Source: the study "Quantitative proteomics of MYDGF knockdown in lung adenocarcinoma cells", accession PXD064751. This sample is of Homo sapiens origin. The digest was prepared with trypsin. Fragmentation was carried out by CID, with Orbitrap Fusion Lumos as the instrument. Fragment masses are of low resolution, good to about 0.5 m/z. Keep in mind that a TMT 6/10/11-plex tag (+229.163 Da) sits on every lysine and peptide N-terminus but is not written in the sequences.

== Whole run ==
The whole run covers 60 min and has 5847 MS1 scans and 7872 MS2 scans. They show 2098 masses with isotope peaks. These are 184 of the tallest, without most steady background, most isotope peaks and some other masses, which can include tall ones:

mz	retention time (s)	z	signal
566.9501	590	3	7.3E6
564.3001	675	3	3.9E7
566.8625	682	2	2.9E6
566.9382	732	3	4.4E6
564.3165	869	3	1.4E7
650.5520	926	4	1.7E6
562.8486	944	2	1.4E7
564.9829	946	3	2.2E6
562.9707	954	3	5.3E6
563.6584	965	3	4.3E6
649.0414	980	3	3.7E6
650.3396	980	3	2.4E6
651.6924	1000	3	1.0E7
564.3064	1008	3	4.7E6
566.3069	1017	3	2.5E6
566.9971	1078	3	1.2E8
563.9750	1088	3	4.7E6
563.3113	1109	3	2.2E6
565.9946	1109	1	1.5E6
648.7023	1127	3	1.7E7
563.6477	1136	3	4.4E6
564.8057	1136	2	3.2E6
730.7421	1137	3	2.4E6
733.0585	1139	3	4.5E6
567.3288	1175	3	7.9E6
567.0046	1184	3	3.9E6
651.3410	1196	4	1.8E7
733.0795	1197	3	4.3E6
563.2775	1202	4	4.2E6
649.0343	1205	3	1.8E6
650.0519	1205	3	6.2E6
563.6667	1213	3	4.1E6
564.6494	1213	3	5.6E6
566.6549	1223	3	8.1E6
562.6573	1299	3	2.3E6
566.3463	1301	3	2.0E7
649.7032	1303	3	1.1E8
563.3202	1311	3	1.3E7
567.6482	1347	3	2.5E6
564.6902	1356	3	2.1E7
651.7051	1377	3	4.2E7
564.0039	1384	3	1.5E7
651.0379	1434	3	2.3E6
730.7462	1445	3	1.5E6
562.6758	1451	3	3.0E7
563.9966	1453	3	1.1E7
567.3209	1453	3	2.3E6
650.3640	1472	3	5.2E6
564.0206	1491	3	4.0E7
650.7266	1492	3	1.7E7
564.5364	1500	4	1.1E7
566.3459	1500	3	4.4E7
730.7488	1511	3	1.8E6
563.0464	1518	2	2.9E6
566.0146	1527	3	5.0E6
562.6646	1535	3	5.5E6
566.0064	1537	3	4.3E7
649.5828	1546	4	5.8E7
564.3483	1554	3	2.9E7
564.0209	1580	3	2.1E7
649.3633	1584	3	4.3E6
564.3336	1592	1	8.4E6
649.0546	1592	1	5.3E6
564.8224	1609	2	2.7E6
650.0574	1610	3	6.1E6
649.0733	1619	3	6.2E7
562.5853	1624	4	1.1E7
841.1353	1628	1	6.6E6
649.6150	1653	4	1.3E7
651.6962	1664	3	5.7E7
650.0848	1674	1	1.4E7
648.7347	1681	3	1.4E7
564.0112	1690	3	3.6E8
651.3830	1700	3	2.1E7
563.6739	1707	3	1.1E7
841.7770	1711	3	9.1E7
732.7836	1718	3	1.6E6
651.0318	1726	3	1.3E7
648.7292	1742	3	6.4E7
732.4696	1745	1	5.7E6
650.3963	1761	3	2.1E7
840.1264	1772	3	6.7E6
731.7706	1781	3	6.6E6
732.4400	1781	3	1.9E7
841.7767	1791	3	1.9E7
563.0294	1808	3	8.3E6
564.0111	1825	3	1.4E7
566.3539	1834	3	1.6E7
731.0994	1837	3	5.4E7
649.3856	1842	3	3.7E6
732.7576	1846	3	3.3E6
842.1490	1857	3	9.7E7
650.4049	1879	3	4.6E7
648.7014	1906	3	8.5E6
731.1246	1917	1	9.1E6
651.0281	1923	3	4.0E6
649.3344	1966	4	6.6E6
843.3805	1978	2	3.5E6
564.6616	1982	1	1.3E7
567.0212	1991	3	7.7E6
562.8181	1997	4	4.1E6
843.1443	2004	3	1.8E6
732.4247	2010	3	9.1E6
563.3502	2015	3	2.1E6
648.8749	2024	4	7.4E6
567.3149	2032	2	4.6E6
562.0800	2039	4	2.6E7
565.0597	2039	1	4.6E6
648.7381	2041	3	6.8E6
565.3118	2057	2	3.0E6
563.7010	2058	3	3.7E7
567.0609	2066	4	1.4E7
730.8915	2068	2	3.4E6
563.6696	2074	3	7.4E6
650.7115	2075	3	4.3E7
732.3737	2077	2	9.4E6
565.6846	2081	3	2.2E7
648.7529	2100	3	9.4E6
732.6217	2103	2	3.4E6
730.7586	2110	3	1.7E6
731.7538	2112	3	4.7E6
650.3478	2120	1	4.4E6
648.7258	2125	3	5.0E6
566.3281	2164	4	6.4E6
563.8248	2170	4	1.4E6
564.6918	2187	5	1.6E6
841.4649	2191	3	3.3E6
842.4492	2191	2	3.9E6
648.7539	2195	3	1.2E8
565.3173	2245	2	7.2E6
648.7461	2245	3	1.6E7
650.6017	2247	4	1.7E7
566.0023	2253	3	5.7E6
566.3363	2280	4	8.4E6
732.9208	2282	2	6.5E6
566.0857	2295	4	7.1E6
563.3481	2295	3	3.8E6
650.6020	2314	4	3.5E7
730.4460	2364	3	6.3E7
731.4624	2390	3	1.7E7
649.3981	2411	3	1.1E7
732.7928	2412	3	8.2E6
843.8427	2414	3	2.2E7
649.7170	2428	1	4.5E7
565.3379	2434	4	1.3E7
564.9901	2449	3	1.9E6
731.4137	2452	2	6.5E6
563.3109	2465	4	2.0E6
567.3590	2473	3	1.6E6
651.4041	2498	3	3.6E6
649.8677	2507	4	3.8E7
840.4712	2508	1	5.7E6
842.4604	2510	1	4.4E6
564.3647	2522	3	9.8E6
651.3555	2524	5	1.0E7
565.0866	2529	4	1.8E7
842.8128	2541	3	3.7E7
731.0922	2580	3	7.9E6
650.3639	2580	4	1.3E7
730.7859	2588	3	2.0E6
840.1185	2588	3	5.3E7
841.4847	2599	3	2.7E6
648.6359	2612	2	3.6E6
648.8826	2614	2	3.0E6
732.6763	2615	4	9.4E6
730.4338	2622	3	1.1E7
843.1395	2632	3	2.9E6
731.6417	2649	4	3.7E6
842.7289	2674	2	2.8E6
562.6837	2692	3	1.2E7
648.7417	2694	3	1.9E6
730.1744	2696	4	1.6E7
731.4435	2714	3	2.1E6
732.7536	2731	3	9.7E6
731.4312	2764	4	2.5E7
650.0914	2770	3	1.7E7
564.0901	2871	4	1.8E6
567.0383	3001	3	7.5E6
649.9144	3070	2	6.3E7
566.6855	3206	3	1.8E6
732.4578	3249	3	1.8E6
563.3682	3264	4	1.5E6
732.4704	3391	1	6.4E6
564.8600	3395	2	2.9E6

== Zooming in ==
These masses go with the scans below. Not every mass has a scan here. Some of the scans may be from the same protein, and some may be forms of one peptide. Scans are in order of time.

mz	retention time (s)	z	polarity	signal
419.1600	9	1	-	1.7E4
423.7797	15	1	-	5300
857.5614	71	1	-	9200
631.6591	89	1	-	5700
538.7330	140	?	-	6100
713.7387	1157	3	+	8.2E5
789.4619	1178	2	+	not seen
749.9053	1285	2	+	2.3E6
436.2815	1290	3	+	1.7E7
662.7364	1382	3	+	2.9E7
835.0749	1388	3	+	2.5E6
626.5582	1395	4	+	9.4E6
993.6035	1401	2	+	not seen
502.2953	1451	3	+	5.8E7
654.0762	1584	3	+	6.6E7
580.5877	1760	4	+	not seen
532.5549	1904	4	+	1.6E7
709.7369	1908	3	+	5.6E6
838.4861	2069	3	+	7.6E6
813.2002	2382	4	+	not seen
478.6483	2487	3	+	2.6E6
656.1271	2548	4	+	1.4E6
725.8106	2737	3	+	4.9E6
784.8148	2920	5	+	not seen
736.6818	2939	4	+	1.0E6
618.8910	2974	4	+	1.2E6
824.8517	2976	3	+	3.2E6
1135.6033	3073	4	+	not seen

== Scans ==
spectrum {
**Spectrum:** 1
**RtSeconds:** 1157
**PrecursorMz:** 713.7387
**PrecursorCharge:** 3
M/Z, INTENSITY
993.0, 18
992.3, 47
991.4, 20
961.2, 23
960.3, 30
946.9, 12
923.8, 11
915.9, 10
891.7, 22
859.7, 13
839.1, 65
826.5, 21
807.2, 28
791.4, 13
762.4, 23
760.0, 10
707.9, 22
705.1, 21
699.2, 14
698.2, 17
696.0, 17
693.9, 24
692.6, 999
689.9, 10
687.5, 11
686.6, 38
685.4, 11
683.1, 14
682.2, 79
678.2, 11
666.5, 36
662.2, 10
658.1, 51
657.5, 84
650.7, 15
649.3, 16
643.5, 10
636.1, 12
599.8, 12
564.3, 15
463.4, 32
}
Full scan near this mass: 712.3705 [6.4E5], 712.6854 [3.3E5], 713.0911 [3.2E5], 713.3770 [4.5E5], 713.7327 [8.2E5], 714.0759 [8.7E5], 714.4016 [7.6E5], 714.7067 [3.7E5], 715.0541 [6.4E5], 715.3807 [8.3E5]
Peak identities:
463.4,y2
826.5,y5
891.7,y12^2
839.1,b11^2
657.5,b4 or b8^2
707.9,p-H2O^3
Best hit: QAEVLKADM(+15.99)TDSK
Match confidence: strong, 90%
Protein: Nonsense-mediated mRNA decay factor SMG7 (SMG7, Q92540)

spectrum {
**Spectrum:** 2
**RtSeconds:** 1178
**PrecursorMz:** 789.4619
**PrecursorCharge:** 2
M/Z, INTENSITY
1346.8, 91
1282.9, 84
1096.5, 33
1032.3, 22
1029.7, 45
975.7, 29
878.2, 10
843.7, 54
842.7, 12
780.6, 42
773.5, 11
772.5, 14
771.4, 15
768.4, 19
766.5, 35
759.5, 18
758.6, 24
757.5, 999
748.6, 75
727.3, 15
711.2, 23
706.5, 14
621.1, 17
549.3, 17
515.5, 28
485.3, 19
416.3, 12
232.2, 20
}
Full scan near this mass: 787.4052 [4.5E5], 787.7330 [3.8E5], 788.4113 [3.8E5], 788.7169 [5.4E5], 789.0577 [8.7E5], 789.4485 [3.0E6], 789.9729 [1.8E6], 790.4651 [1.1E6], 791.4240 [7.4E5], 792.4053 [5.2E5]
Peak identities:
232.2,y2
1029.7,y7
515.5,y7^2
549.3,b3
1346.8,b8
416.3,b2-H2O
780.6,p-H2O^2
Best hit: GM(+15.99)DKLIVDGR
Match confidence: weak, 60%
Protein: T-complex protein 1 subunit eta (CCT7, Q99832), if the peptide is right

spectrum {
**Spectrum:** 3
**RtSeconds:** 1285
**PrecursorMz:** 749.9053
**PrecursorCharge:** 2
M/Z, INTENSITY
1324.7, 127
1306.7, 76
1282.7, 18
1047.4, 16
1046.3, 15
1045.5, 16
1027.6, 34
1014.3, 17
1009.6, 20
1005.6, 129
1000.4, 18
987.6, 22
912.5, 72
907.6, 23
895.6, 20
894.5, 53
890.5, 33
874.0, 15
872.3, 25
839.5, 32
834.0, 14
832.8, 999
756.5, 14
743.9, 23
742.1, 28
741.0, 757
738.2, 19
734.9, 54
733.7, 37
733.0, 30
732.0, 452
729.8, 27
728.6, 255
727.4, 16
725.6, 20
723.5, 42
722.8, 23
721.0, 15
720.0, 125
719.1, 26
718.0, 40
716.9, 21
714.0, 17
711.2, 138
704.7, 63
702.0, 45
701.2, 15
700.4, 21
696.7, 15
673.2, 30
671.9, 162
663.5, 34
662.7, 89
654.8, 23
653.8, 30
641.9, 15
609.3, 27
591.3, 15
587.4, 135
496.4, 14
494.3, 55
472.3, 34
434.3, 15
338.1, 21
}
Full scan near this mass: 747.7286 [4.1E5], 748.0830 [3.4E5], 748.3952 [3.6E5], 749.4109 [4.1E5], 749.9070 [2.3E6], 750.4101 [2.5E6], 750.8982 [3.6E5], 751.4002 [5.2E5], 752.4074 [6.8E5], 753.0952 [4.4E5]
Peak identities:
494.3,y3
609.3,y4
912.5,y6
1027.6,y7
472.3,b2
587.4,b3
890.5,b5
1005.6,b6
1324.7,b8
662.7,b8^2
894.5,y6-H2O
987.6,b6-H2O
1306.7,b8-H2O
741.0,p-H2O^2
895.6,y6-H2O+i
Best hit: LEDFRDYRR
Match confidence: strong, 95%
Protein: Alpha-actinin-4 (ACTN4, O43707) (or a close relative)

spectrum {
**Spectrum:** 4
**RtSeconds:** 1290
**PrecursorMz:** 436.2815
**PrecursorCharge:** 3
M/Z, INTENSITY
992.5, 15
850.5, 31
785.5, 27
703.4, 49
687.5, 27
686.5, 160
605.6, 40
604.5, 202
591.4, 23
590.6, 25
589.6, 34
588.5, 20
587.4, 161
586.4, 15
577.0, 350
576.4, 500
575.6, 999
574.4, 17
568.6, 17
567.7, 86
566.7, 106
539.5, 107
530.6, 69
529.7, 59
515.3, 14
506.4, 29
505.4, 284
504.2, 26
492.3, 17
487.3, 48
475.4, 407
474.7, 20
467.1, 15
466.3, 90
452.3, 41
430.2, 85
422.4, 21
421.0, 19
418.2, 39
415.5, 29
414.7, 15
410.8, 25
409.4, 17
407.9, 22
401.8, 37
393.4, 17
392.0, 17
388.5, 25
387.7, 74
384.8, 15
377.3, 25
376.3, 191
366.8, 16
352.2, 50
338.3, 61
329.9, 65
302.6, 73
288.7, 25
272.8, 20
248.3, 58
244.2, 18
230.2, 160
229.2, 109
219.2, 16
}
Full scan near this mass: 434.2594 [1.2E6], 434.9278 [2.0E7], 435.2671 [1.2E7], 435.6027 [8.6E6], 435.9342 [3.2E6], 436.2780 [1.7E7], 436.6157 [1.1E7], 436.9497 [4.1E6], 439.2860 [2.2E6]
Peak identities:
376.3,y1
505.4,y2
850.5,y5
229.2,b2^2
401.8,b5^2
466.3,b6^2
487.3,y2-H2O
785.5,b5-NH3
587.4,b3-NH3 or y3-NH3
604.5,y3 or b3
686.5,y4-NH3 or b4-NH3
377.3,y1+i
506.4,y2+i
Best hit: ARFVVEK
Match confidence: strong, 90%
Not ruled out: FLRGVEK (very weak, 5%)
Protein: Prohibitin 1 (PHB1, P35232)

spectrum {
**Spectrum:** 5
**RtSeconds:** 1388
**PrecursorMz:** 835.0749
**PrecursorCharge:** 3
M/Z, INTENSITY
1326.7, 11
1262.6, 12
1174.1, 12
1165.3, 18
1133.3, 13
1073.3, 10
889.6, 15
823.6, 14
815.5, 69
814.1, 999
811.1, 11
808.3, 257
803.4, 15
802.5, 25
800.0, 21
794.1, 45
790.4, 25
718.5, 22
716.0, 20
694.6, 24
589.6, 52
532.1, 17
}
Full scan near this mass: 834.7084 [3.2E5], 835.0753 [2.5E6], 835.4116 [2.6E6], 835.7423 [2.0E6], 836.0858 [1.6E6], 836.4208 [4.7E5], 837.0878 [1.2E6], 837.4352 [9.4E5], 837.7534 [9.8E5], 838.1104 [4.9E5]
Peak identities:
589.6,b7^2
718.5,b9^2
790.4,y13-H2O^2
Best hit: EFRPFRDEENVGAM(+15.99)NQYR
Match confidence: strong, 90%
Protein: Serine/threonine-protein kinase RIO2 (RIOK2, Q9BVS4)

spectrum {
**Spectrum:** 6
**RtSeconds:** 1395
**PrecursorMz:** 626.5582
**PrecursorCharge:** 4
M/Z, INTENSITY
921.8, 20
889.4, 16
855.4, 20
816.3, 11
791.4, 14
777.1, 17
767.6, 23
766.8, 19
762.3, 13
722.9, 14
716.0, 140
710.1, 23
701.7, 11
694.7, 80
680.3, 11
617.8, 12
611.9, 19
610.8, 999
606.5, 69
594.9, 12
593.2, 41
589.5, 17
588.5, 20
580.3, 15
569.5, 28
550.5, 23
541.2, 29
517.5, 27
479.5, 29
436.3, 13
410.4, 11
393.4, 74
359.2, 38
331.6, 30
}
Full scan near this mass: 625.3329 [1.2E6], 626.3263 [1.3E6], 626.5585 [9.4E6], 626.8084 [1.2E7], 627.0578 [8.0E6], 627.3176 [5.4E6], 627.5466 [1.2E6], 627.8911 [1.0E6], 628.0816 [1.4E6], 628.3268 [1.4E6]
Peak identities:
855.4,y7
716.0,y17^3
359.2,b1
331.6,b3^2
Best hit: EFRPFRDEENVGAM(+15.99)NQYR
Match confidence: very strong, 99%
Protein: Serine/threonine-protein kinase RIO2 (RIOK2, Q9BVS4)

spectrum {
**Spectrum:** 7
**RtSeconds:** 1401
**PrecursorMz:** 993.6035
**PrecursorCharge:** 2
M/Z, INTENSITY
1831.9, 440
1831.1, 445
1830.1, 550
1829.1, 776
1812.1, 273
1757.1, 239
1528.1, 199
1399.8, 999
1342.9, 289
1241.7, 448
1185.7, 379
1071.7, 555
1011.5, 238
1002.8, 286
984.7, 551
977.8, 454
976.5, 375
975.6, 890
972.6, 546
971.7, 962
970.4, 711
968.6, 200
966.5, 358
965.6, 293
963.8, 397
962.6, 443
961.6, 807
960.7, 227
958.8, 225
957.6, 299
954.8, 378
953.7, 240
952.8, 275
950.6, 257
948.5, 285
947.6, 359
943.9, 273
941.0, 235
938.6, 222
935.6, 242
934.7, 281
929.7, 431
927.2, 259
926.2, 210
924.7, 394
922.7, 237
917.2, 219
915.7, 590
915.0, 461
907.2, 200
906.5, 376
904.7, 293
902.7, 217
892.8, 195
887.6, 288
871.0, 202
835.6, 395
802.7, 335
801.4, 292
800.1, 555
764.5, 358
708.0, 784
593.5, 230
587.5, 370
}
Peak identities:
801.4,y9
929.7,y10
1071.7,y12
1241.7,y14
1342.9,y15
1399.8,y16
587.5,b1
802.7,b4
915.7,b5
1185.7,b8
708.0,b11^2
1528.1,b12
764.5,b12^2
800.1,b13^2
835.6,b14^2
871.0,b15^2
1812.1,b16
968.6,b6-H2O
887.6,a5
984.7,p-H2O^2
Best hit: KGTGIAAQTAGIAAAAR
Match confidence: very strong, 99%
Protein: Small ribosomal subunit protein uS11m (MRPS11, P82912)

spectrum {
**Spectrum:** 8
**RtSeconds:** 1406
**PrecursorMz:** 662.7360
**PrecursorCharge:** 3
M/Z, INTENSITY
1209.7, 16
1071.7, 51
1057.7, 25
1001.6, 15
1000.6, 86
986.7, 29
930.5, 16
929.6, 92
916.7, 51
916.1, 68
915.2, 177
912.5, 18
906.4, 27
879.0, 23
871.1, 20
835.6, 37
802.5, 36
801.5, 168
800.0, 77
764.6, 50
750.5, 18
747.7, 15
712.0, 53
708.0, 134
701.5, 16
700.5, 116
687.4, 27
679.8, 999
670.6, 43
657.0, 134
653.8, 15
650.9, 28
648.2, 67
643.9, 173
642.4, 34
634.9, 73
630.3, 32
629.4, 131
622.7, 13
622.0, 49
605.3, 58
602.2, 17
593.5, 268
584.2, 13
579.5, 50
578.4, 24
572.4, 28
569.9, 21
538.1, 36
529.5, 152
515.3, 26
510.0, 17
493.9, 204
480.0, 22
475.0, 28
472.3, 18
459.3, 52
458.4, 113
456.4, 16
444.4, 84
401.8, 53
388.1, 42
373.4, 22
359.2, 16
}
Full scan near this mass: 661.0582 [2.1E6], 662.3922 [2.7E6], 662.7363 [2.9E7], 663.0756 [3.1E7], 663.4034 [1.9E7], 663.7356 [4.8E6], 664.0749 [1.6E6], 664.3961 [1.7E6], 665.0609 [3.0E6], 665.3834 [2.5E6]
The same neutral mass as scan 7, in a different charge state and at about the same time. The peaks in common include scan 7's b11^2, b12^2, b13^2, b14^2, b15^2, y9, y10 and y12.
Peak identities:
572.4,y6
629.4,y7
801.5,y9
929.6,y10
1000.6,y11
1071.7,y12
373.4,b3^2
458.4,b5^2
986.7,b6
493.9,b6^2
1057.7,b7
529.5,b7^2
643.9,b9^2
679.8,b10^2
708.0,b11^2
764.6,b12^2
800.0,b13^2
835.6,b14^2
871.1,b15^2
634.9,b9-H2O^2
700.5,y8 or y16^2
657.0,p-H2O^3
630.3,y7+i
930.5,y10+i
1001.6,y11+i
Best hit: KGTGIAAQTAGIAAAAR
Match confidence: very strong, 99%
Protein: Small ribosomal subunit protein uS11m (MRPS11, P82912)

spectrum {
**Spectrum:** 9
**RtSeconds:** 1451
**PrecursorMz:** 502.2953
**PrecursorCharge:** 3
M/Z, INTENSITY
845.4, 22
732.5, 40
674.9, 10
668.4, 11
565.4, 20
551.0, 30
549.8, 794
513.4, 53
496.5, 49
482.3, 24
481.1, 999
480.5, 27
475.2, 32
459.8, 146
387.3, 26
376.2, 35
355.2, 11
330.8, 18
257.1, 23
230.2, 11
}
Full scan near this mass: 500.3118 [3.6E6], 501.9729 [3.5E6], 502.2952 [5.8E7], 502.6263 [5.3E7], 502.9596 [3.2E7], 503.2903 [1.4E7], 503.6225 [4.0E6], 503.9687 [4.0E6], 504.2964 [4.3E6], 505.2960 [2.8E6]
Peak identities:
376.2,y1
513.4,y2
257.1,y2^2
387.3,y4^2
732.5,b4
845.4,b5
Best hit: M(+15.99)ILEIM(+15.99)HK
Match confidence: strong, 90%
Protein: Insulin-like growth factor 2 mRNA-binding protein 1 (IGF2BP1, Q9NZI8)

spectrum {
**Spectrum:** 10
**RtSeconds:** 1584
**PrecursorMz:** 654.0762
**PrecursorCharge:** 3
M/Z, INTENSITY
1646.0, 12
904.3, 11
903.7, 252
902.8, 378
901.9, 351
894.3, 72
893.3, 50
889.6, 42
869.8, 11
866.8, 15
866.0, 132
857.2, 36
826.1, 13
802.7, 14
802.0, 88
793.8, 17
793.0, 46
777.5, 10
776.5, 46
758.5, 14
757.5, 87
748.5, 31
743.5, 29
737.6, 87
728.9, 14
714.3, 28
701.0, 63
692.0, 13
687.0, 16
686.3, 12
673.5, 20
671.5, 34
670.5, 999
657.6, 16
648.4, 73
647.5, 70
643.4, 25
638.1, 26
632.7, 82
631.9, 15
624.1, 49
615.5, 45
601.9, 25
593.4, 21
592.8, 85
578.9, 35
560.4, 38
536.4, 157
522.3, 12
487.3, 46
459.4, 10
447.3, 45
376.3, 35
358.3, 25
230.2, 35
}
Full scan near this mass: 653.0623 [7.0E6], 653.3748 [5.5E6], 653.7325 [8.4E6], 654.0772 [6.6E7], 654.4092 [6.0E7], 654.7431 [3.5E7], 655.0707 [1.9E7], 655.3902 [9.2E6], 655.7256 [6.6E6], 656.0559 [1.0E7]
Peak identities:
376.3,y1
447.3,y2
560.4,y3
647.5,y4
776.5,y5
889.6,y6
624.1,y7^2
673.5,y8^2
737.6,y9^2
802.0,y10^2
487.3,b2
714.3,b4
536.4,b5^2
592.8,b6^2
701.0,b8^2
757.5,b9^2
748.5,b9-H2O^2
777.5,y5+i
Best hit: QEQVKIESLAK
Match confidence: very strong, 99%
Protein: MICOS complex subunit MIC60 (IMMT, Q16891)

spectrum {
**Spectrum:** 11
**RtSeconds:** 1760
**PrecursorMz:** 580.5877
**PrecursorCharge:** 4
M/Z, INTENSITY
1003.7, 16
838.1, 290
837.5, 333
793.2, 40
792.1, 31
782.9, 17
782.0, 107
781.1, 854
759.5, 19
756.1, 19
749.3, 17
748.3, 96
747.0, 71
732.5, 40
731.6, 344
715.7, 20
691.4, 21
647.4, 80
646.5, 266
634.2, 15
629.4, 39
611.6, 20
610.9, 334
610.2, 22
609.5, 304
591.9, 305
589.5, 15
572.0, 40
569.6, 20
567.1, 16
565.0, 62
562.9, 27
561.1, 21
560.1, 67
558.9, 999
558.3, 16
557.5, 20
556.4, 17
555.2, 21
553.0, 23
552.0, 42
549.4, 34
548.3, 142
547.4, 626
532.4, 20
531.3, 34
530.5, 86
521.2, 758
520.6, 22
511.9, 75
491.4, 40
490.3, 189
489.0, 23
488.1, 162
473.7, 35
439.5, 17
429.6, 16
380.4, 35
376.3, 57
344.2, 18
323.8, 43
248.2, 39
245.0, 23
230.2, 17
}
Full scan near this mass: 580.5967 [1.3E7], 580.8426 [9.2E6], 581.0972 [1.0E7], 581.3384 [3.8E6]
Peak identities:
376.3,y1
490.3,y2
547.4,y3
646.5,y4
323.8,y4^2
380.4,y5^2
552.0,y8^2
609.5,b7^2
731.6,b9^2
781.1,b10^2
837.5,b11^2
530.5,y3-NH3
629.4,y4-NH3
491.4,y2+i
531.3,y3-NH3+i
548.3,y3+i
647.4,y4+i
Best hit: VKDSDDVPM(+15.99)VLVGNK
Match confidence: very strong, 99%
Protein: GTPase HRas (HRAS, P01112) (or a close relative)

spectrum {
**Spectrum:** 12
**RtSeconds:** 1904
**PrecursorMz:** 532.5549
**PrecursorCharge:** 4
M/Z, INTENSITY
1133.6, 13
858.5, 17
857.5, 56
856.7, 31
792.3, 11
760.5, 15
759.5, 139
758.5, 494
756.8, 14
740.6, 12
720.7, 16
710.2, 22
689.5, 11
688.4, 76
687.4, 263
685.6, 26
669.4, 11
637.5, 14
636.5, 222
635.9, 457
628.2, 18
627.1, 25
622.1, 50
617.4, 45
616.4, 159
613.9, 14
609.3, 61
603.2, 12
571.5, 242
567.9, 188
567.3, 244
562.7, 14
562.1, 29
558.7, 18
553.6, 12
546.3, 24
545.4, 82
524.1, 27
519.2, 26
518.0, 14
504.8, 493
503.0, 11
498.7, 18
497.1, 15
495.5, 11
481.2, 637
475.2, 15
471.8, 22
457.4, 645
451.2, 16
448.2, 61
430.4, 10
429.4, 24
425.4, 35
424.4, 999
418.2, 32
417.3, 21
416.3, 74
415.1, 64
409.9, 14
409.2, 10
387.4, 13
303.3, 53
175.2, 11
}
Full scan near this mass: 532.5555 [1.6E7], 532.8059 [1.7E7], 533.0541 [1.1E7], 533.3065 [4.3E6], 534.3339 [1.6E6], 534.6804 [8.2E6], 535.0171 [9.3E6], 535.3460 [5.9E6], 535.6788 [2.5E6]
Peak identities:
303.3,y3
416.3,y4
545.4,y5
616.4,y6
687.4,y7
758.5,y8
857.5,y9
429.4,y9^2
567.3,b8^2
635.9,b9^2
424.4,b9^3
685.6,b10^2
457.4,b10^3
481.2,b11^3
504.8,b12^3
856.7,b14^2
571.5,b14^3
627.1,b9-H2O^2
417.3,y4+i
546.3,y5+i
617.4,y6+i
688.4,y7+i
759.5,y8+i
858.5,y9+i
Best hit: RFGTVLTEHVAAAELGAR
Match confidence: very strong, 99%
Protein: 5-hydroxymethyl-dUMP N-hydrolase (DNPH1, O43598)

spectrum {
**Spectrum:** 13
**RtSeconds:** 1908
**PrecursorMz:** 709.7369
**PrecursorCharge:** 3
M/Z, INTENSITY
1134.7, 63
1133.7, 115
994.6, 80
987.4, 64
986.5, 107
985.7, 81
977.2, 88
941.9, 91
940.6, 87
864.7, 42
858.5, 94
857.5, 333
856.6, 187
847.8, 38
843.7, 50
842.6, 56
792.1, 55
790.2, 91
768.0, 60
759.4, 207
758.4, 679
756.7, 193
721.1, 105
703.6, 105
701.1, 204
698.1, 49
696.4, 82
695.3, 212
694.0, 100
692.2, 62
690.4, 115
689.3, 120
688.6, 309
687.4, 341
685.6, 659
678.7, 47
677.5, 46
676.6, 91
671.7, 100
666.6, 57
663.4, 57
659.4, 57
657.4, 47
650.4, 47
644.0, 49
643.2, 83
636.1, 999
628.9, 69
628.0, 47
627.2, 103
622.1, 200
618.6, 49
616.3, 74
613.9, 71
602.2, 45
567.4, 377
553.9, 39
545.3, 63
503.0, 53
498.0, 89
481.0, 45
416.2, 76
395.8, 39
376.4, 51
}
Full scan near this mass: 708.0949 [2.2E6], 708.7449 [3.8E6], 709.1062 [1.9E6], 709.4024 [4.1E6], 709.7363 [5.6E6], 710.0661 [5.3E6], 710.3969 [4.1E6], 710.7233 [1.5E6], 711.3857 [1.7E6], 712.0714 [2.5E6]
The same neutral mass as scan 12, at another charge and at about the same time. Shared peaks include scan 12's b10^2, b14^2, y4, y5, y6, y7, y8 and y9.
Peak identities:
416.2,y4
545.3,y5
616.3,y6
687.4,y7
758.4,y8
857.5,y9
994.6,y10
498.0,y10^2
395.8,b5^2
503.0,b7^2
1133.7,b8
567.4,b8^2
636.1,b9^2
685.6,b10^2
721.1,b11^2
756.7,b12^2
792.1,b13^2
856.6,b14^2
941.9,b16^2
977.2,b17^2
986.5,b7-H2O
676.6,b10-H2O^2
663.4,a4
759.4,y8+i
858.5,y9+i
987.4,b7-H2O+i
1134.7,b8+i
Best hit: RFGTVLTEHVAAAELGAR
Match confidence: very strong, 99%
Protein: 5-hydroxymethyl-dUMP N-hydrolase (DNPH1, O43598)

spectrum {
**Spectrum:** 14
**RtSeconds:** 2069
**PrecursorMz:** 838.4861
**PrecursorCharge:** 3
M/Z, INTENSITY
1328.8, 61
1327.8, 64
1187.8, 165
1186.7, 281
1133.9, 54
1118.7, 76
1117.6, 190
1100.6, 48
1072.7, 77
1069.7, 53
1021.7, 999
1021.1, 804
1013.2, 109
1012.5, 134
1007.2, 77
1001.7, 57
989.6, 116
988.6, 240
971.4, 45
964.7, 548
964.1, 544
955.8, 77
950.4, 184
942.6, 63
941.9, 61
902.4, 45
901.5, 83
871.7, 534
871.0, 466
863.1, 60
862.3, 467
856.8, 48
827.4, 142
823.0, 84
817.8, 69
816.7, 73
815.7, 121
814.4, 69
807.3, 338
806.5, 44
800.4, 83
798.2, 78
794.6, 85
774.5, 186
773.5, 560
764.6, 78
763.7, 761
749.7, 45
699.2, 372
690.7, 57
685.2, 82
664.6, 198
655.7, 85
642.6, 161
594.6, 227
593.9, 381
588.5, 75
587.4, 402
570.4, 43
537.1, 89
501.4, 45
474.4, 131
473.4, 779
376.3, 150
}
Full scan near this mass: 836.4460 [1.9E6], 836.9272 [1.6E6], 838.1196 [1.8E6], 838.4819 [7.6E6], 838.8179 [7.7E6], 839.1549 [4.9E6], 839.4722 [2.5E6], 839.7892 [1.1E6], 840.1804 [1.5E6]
Peak identities:
376.3,y1
763.7,y4
1117.6,y7
1327.8,y9
664.6,y9^2
814.4,y12^2
871.0,y13^2
964.1,y15^2
587.4,b1
773.5,b3
1072.7,b6
537.1,b6^2
1186.7,b7
593.9,b7^2
642.6,b8^2
699.2,b9^2
1069.7,b15^2
1100.6,y7-NH3
588.5,b1+i
764.6,y4+i
774.5,b3+i
1118.7,y7+i
1187.8,b7+i
1328.8,y9+i
Best hit: KVSLEGNPLPEQSYHK
Match confidence: very strong, 99%
Protein: Leucine-rich repeat-containing protein 71 (LRRC71, Q8N4P6)

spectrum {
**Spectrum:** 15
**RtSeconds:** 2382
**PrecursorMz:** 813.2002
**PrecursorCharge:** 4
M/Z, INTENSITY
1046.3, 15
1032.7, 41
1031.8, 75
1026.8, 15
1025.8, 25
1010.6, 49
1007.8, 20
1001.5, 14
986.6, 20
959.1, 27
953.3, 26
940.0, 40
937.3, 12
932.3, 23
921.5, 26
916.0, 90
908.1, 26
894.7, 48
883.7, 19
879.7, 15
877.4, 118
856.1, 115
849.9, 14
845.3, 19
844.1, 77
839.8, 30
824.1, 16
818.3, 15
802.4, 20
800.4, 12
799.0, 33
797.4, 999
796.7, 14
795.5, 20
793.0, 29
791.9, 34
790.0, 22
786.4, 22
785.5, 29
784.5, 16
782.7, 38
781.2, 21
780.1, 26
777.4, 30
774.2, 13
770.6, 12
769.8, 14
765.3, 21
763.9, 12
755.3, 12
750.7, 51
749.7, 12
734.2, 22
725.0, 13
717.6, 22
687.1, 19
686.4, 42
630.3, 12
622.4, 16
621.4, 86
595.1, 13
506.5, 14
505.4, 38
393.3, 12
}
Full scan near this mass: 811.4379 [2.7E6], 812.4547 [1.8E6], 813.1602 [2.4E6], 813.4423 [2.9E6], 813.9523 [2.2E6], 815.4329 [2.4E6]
Peak identities:
505.4,y2
844.1,y13^2
1031.8,y16^2
877.4,y19^3
621.4,b3
940.0,b12^2
916.0,b20^3
622.4,b3+i
Best hit: YLDIPKM(+15.99)LDAEDIVNTARPDEK
Match confidence: very strong, 99%
Protein: Alpha-actinin-4 (ACTN4, O43707)

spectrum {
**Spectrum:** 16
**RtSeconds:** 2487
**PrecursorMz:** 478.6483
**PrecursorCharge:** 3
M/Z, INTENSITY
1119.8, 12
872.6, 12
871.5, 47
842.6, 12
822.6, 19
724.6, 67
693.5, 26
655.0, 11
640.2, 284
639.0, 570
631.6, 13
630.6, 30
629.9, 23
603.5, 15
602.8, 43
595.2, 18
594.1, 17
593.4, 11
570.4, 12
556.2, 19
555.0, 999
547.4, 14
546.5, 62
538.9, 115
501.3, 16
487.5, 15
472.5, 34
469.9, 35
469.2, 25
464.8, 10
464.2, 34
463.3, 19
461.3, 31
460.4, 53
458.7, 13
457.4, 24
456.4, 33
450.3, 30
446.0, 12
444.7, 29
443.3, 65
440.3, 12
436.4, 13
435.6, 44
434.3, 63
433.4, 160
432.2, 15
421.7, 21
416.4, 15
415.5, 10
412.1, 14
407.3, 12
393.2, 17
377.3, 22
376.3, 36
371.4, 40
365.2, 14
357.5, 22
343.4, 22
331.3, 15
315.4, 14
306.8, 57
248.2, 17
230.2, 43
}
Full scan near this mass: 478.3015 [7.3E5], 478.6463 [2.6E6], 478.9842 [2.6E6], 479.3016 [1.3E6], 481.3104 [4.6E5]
Peak identities:
376.3,y1
433.4,y2
693.5,y4
343.4,b1
456.4,b2
306.8,b3^2
371.4,b4^2
444.7,b5^2
434.3,y2+i
Best hit: ILREFLGK
Match confidence: very strong, 99%
Protein: Lysophosphatidylserine lipase ABHD12 (ABHD12, Q8N2K0)

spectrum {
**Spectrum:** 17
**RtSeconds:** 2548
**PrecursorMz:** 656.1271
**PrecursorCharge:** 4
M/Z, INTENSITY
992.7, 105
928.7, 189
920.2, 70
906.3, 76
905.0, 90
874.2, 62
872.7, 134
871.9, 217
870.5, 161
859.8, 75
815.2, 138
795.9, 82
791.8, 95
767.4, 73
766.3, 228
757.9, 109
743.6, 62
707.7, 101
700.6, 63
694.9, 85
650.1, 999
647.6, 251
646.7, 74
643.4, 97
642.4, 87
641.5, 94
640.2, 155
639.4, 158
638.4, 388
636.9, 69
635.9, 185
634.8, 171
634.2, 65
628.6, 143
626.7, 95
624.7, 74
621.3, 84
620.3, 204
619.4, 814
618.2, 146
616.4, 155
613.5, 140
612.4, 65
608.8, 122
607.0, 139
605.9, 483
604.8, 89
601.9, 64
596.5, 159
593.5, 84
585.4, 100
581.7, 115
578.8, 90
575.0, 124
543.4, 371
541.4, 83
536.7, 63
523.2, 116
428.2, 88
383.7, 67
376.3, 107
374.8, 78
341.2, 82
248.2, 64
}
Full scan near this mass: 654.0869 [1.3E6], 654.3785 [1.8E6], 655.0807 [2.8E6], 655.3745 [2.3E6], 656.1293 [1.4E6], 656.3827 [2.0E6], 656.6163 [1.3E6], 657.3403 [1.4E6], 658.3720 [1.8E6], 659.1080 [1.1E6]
Peak identities:
376.3,y1
523.2,y2
638.4,y3
766.3,y4
383.7,y4^2
604.8,y8^2
700.6,b2
707.7,b8^2
757.9,b9^2
815.2,b10^2
871.9,b11^2
928.7,b12^2
992.7,b13^2
639.4,y3+i
767.4,y4+i
Best hit: LKEEITQLTNNLQDM(+15.99)K
Match confidence: very strong, 99%
Protein: Isoform 4 of Kinesin-like protein KIF20B (KIF20B, Q96Q89-4) (or a close relative)

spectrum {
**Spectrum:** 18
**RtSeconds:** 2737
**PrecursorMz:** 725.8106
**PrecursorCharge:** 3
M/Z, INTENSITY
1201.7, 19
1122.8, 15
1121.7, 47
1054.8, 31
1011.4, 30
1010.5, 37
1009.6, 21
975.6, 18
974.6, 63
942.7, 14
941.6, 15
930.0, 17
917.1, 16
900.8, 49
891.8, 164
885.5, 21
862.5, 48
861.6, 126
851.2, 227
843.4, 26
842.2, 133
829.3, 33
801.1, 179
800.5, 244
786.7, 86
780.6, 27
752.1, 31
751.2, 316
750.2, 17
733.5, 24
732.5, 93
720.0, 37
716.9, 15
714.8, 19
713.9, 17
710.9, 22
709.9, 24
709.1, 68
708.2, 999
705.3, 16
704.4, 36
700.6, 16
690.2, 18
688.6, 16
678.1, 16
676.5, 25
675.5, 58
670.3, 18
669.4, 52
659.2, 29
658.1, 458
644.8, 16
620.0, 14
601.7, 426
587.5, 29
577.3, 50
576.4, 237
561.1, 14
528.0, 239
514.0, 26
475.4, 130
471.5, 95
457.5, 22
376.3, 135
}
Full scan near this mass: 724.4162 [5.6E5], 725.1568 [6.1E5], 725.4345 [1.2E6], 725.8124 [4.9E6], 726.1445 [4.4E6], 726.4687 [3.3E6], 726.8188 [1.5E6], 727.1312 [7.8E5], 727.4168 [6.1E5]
Peak identities:
376.3,y1
475.4,y2
576.4,y3
675.5,y4
732.5,y5
861.6,y6
974.6,y7
1121.7,y8
471.5,b5^2
1054.8,b6
528.0,b6^2
601.7,b7^2
658.1,b8^2
751.2,b10^2
800.5,b11^2
851.2,b12^2
900.8,b13^2
842.2,b12-H2O^2
891.8,b13-H2O^2
577.3,y3+i
676.5,y4+i
733.5,y5+i
862.5,y6+i
975.6,y7+i
1122.8,y8+i
Best hit: LKLGAIFLEGVTVK
Match confidence: very strong, 99%
Protein: mRNA-capping enzyme (RNGTT, O60942)

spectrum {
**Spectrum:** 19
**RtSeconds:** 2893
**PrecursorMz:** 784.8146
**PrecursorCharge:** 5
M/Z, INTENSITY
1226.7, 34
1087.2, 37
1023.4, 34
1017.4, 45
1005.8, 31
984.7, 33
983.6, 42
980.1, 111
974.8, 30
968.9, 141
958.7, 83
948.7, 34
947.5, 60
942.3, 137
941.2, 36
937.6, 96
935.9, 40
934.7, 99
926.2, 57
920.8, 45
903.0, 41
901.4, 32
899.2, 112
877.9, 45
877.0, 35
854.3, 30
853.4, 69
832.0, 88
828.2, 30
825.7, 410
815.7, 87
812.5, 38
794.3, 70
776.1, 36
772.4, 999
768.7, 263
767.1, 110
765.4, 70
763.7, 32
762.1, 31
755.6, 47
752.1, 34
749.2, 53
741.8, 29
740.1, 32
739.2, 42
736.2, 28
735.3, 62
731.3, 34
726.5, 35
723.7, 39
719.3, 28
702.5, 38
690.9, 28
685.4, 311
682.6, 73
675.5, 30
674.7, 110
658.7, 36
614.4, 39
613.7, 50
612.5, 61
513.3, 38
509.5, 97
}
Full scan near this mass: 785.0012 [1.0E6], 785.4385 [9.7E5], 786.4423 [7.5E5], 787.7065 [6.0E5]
Peak identities:
509.5,y7^2
685.4,y14^3
815.7,y17^3
899.2,y19^3
942.3,y20^3
980.1,y21^3
513.3,b3
612.5,b4
726.5,b5
983.6,b7
1226.7,b9
934.7,b14^2
968.9,b21^3
984.7,b7+i
Best hit: VLAVNQENEHLM(+15.99)EDYEKLASDLLEW(+31.99)IRR
Match confidence: moderate, 80%
Protein: Alpha-actinin-4 (ACTN4, O43707), if the peptide is right

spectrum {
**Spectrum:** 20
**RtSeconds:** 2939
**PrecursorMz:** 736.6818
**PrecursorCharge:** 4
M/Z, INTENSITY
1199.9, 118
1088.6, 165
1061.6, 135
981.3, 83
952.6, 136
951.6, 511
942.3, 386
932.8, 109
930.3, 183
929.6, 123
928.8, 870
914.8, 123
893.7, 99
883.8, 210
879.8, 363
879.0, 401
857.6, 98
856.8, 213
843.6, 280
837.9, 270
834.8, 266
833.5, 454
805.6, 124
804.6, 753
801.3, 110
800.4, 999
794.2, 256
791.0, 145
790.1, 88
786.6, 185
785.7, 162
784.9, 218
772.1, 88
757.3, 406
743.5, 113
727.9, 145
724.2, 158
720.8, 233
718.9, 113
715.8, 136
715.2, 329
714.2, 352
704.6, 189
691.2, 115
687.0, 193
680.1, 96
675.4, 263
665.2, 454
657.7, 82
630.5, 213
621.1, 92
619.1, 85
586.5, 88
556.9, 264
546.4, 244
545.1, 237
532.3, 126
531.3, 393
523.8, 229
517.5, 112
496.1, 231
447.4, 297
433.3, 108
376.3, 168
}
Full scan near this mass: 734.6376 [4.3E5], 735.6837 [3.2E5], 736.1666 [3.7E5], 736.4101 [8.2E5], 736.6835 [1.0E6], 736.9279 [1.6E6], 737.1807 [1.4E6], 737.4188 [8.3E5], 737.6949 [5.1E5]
Peak identities:
376.3,y1
447.4,y2
546.4,y3
675.4,y4
804.6,y5
951.6,y6
1088.6,y7
545.1,y7^2
786.6,y12^2
893.7,y14^2
942.3,y15^2
1061.6,b7
531.3,b7^2
687.0,b10^2
743.5,b11^2
794.2,b12^2
879.0,b14^2
928.8,b15^2
665.2,b16^3
714.2,b17^3
757.3,b18^3
1199.9,b19^2
800.4,b19^3
833.5,b20^3
843.6,b5 or b13^2
805.6,y5+i
952.6,y6+i
Best hit: RNPFVFAPTLLTVAVHFEEVAK
Match confidence: very strong, 99%
Protein: Afamin (AFM, P43652)

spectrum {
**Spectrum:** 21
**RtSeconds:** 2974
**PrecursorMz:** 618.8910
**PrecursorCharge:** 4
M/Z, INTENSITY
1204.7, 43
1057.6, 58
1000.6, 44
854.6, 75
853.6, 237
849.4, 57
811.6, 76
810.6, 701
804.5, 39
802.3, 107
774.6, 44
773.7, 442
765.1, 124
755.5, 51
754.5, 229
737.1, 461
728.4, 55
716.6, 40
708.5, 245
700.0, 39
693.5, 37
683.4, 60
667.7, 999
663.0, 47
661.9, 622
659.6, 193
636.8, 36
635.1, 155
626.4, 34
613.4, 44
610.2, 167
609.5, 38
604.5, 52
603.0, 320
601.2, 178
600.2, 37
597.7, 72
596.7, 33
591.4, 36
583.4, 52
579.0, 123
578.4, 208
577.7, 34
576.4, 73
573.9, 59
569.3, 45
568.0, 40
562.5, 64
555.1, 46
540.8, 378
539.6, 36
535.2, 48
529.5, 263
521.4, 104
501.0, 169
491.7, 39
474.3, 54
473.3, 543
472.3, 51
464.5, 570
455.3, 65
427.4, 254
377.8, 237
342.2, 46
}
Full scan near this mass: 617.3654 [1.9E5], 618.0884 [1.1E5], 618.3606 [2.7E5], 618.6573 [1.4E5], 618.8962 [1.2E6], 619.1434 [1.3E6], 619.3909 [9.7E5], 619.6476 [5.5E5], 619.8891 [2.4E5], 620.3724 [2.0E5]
Peak identities:
473.3,y2
464.5,y4^2
521.4,y5^2
578.4,y6^2
635.1,y7^2
708.5,y8^2
737.1,y9^2
810.6,y10^2
540.8,y10^3
569.3,b3
683.4,b4
754.5,b5
377.8,b5^2
853.6,b6
427.4,b6^2
501.0,b7^2
1057.6,b8
529.5,b8^2
1204.7,b9
603.0,b9^2
659.6,b10^2
716.6,b11^2
773.7,b12^2
474.3,y2+i
755.5,b5+i
854.6,b6+i
Best hit: IILNAVFGFINNPKPK
Match confidence: very strong, 99%
Protein: Torsin-1A (TOR1A, O14656)

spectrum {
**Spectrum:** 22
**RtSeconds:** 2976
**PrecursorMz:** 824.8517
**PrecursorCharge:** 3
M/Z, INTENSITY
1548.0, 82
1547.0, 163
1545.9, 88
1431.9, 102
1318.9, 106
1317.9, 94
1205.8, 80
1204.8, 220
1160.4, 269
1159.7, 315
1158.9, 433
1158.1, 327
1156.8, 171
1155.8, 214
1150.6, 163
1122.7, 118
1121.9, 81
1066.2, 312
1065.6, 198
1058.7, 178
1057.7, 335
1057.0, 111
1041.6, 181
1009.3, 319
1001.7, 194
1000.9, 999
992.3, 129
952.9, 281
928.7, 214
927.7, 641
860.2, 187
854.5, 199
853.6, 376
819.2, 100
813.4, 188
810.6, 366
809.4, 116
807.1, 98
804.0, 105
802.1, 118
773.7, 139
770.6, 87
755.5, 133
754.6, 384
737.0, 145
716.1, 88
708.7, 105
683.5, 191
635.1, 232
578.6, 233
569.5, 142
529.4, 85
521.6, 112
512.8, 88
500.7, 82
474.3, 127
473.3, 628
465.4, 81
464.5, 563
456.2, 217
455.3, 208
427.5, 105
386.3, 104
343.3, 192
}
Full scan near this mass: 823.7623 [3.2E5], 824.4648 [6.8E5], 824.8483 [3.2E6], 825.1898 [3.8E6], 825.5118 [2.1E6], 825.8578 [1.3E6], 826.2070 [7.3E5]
Same neutral mass as scan 21, at another charge and at about the same time. Recurring here: scan 21's y2, y4^2, y5^2, y6^2, y7^2, y8^2, y9^2 and y10^2.
Peak identities:
473.3,y2
927.7,y4
464.5,y4^2
1041.6,y5
521.6,y5^2
1155.8,y6
578.6,y6^2
635.1,y7^2
708.7,y8^2
737.0,y9^2
810.6,y10^2
860.2,y11^2
952.9,y13^2
1009.3,y14^2
1065.6,y15^2
343.3,b1
569.5,b3
683.5,b4
754.6,b5
853.6,b6
427.5,b6^2
1057.7,b8
529.4,b8^2
1204.8,b9
1317.9,b10
1431.9,b11
1545.9,b12
773.7,b12^2
1000.9,b14^2
455.3,y2-H2O
819.2,p-H2O^3
474.3,y2+i
755.5,b5+i
854.5,b6+i
928.7,y4+i
1058.7,b8+i
1156.8,y6+i
1205.8,b9+i
Best hit: IILNAVFGFINNPKPK
Match confidence: very strong, 99%
Protein: Torsin-1A (TOR1A, O14656)

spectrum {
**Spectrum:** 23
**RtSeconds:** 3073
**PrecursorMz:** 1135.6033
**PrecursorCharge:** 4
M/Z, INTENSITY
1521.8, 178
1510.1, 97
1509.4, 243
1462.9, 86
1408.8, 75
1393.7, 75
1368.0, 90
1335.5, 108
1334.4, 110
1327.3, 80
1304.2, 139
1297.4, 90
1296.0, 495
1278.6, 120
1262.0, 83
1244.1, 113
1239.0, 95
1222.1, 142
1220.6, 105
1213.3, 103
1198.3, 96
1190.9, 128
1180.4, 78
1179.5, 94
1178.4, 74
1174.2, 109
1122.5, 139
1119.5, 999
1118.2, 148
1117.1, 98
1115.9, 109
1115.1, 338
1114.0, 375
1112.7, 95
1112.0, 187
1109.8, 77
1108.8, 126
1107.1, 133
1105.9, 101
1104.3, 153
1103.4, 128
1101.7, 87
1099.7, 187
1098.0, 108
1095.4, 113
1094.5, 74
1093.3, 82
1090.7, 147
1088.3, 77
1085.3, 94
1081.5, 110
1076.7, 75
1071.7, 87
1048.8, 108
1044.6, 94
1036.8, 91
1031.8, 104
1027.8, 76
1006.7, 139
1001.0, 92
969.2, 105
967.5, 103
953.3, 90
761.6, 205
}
Peak identities:
1108.8,y6
1222.1,y17^2
1368.0,y19^2
1509.4,y21^2
1101.7,b6
1521.8,b9
761.6,b9^2
1213.3,b16^2 or y17-H2O^2
1109.8,y6+i
Best hit: KLDTGQYQEPWQYVDDIWLM(+15.99)FNNAWLYNRK picked at isotope +1
Match confidence: weak, 55%
Protein: Histone acetyltransferase p300 (EP300, Q09472), if the peptide is right

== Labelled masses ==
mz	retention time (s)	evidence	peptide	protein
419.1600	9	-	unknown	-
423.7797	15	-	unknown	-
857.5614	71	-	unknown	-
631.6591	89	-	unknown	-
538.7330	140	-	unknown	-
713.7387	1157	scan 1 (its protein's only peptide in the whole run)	QAEVLKADM(+15.99)TDSK	SMG7 (rests on one peptide)
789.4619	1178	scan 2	GM(+15.99)DKLIVDGR (uncertain)	CCT7, if the peptide is right
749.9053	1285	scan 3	LEDFRDYRR	ACTN4 (or a close relative)
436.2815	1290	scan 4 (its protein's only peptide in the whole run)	ARFVVEK	PHB1 (rests on one peptide)
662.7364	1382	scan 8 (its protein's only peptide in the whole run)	KGTGIAAQTAGIAAAAR	MRPS11 (rests on one peptide)
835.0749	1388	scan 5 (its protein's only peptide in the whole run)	EFRPFRDEENVGAM(+15.99)NQYR	RIOK2 (rests on one peptide)
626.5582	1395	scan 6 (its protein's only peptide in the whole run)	EFRPFRDEENVGAM(+15.99)NQYR	RIOK2 (rests on one peptide)
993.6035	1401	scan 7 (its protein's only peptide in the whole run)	KGTGIAAQTAGIAAAAR	MRPS11 (rests on one peptide)
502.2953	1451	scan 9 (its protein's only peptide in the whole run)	M(+15.99)ILEIM(+15.99)HK	IGF2BP1 (rests on one peptide)
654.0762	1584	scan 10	QEQVKIESLAK	IMMT
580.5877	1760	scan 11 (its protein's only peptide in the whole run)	VKDSDDVPM(+15.99)VLVGNK	HRAS (or a close relative) (rests on one peptide)
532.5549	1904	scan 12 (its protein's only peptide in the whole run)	RFGTVLTEHVAAAELGAR	DNPH1 (rests on one peptide)
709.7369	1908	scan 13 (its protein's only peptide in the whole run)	RFGTVLTEHVAAAELGAR	DNPH1 (rests on one peptide)
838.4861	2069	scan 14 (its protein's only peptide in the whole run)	KVSLEGNPLPEQSYHK	LRRC71 (rests on one peptide)
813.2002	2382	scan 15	YLDIPKM(+15.99)LDAEDIVNTARPDEK	ACTN4
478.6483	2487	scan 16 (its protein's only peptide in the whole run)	ILREFLGK	ABHD12 (rests on one peptide)
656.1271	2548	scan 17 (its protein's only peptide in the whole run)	LKEEITQLTNNLQDM(+15.99)K	KIF20B (or a close relative) (rests on one peptide)
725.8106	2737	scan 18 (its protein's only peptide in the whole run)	LKLGAIFLEGVTVK	RNGTT (rests on one peptide)
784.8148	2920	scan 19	VLAVNQENEHLM(+15.99)EDYEKLASDLLEW(+31.99)IRR (uncertain)	ACTN4, if the peptide is right
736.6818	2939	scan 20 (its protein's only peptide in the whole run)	RNPFVFAPTLLTVAVHFEEVAK	AFM (rests on one peptide)
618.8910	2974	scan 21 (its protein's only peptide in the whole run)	IILNAVFGFINNPKPK	TOR1A (rests on one peptide)
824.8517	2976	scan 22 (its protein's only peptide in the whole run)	IILNAVFGFINNPKPK	TOR1A (rests on one peptide)
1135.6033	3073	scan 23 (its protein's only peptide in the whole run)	KLDTGQYQEPWQYVDDIWLM(+15.99)FNNAWLYNRK picked at isotope +1 (uncertain)	EP300, if the peptide is right (rests on one peptide)

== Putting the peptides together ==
- Scans 3 and 15: 2 peptides of Alpha-actinin-4 (ACTN4, O43707). These scans cover residues 234-255 and 332-340 of its 911 residues. 1 of the peptides could also come from a close relative. Scan 19 may belong here too.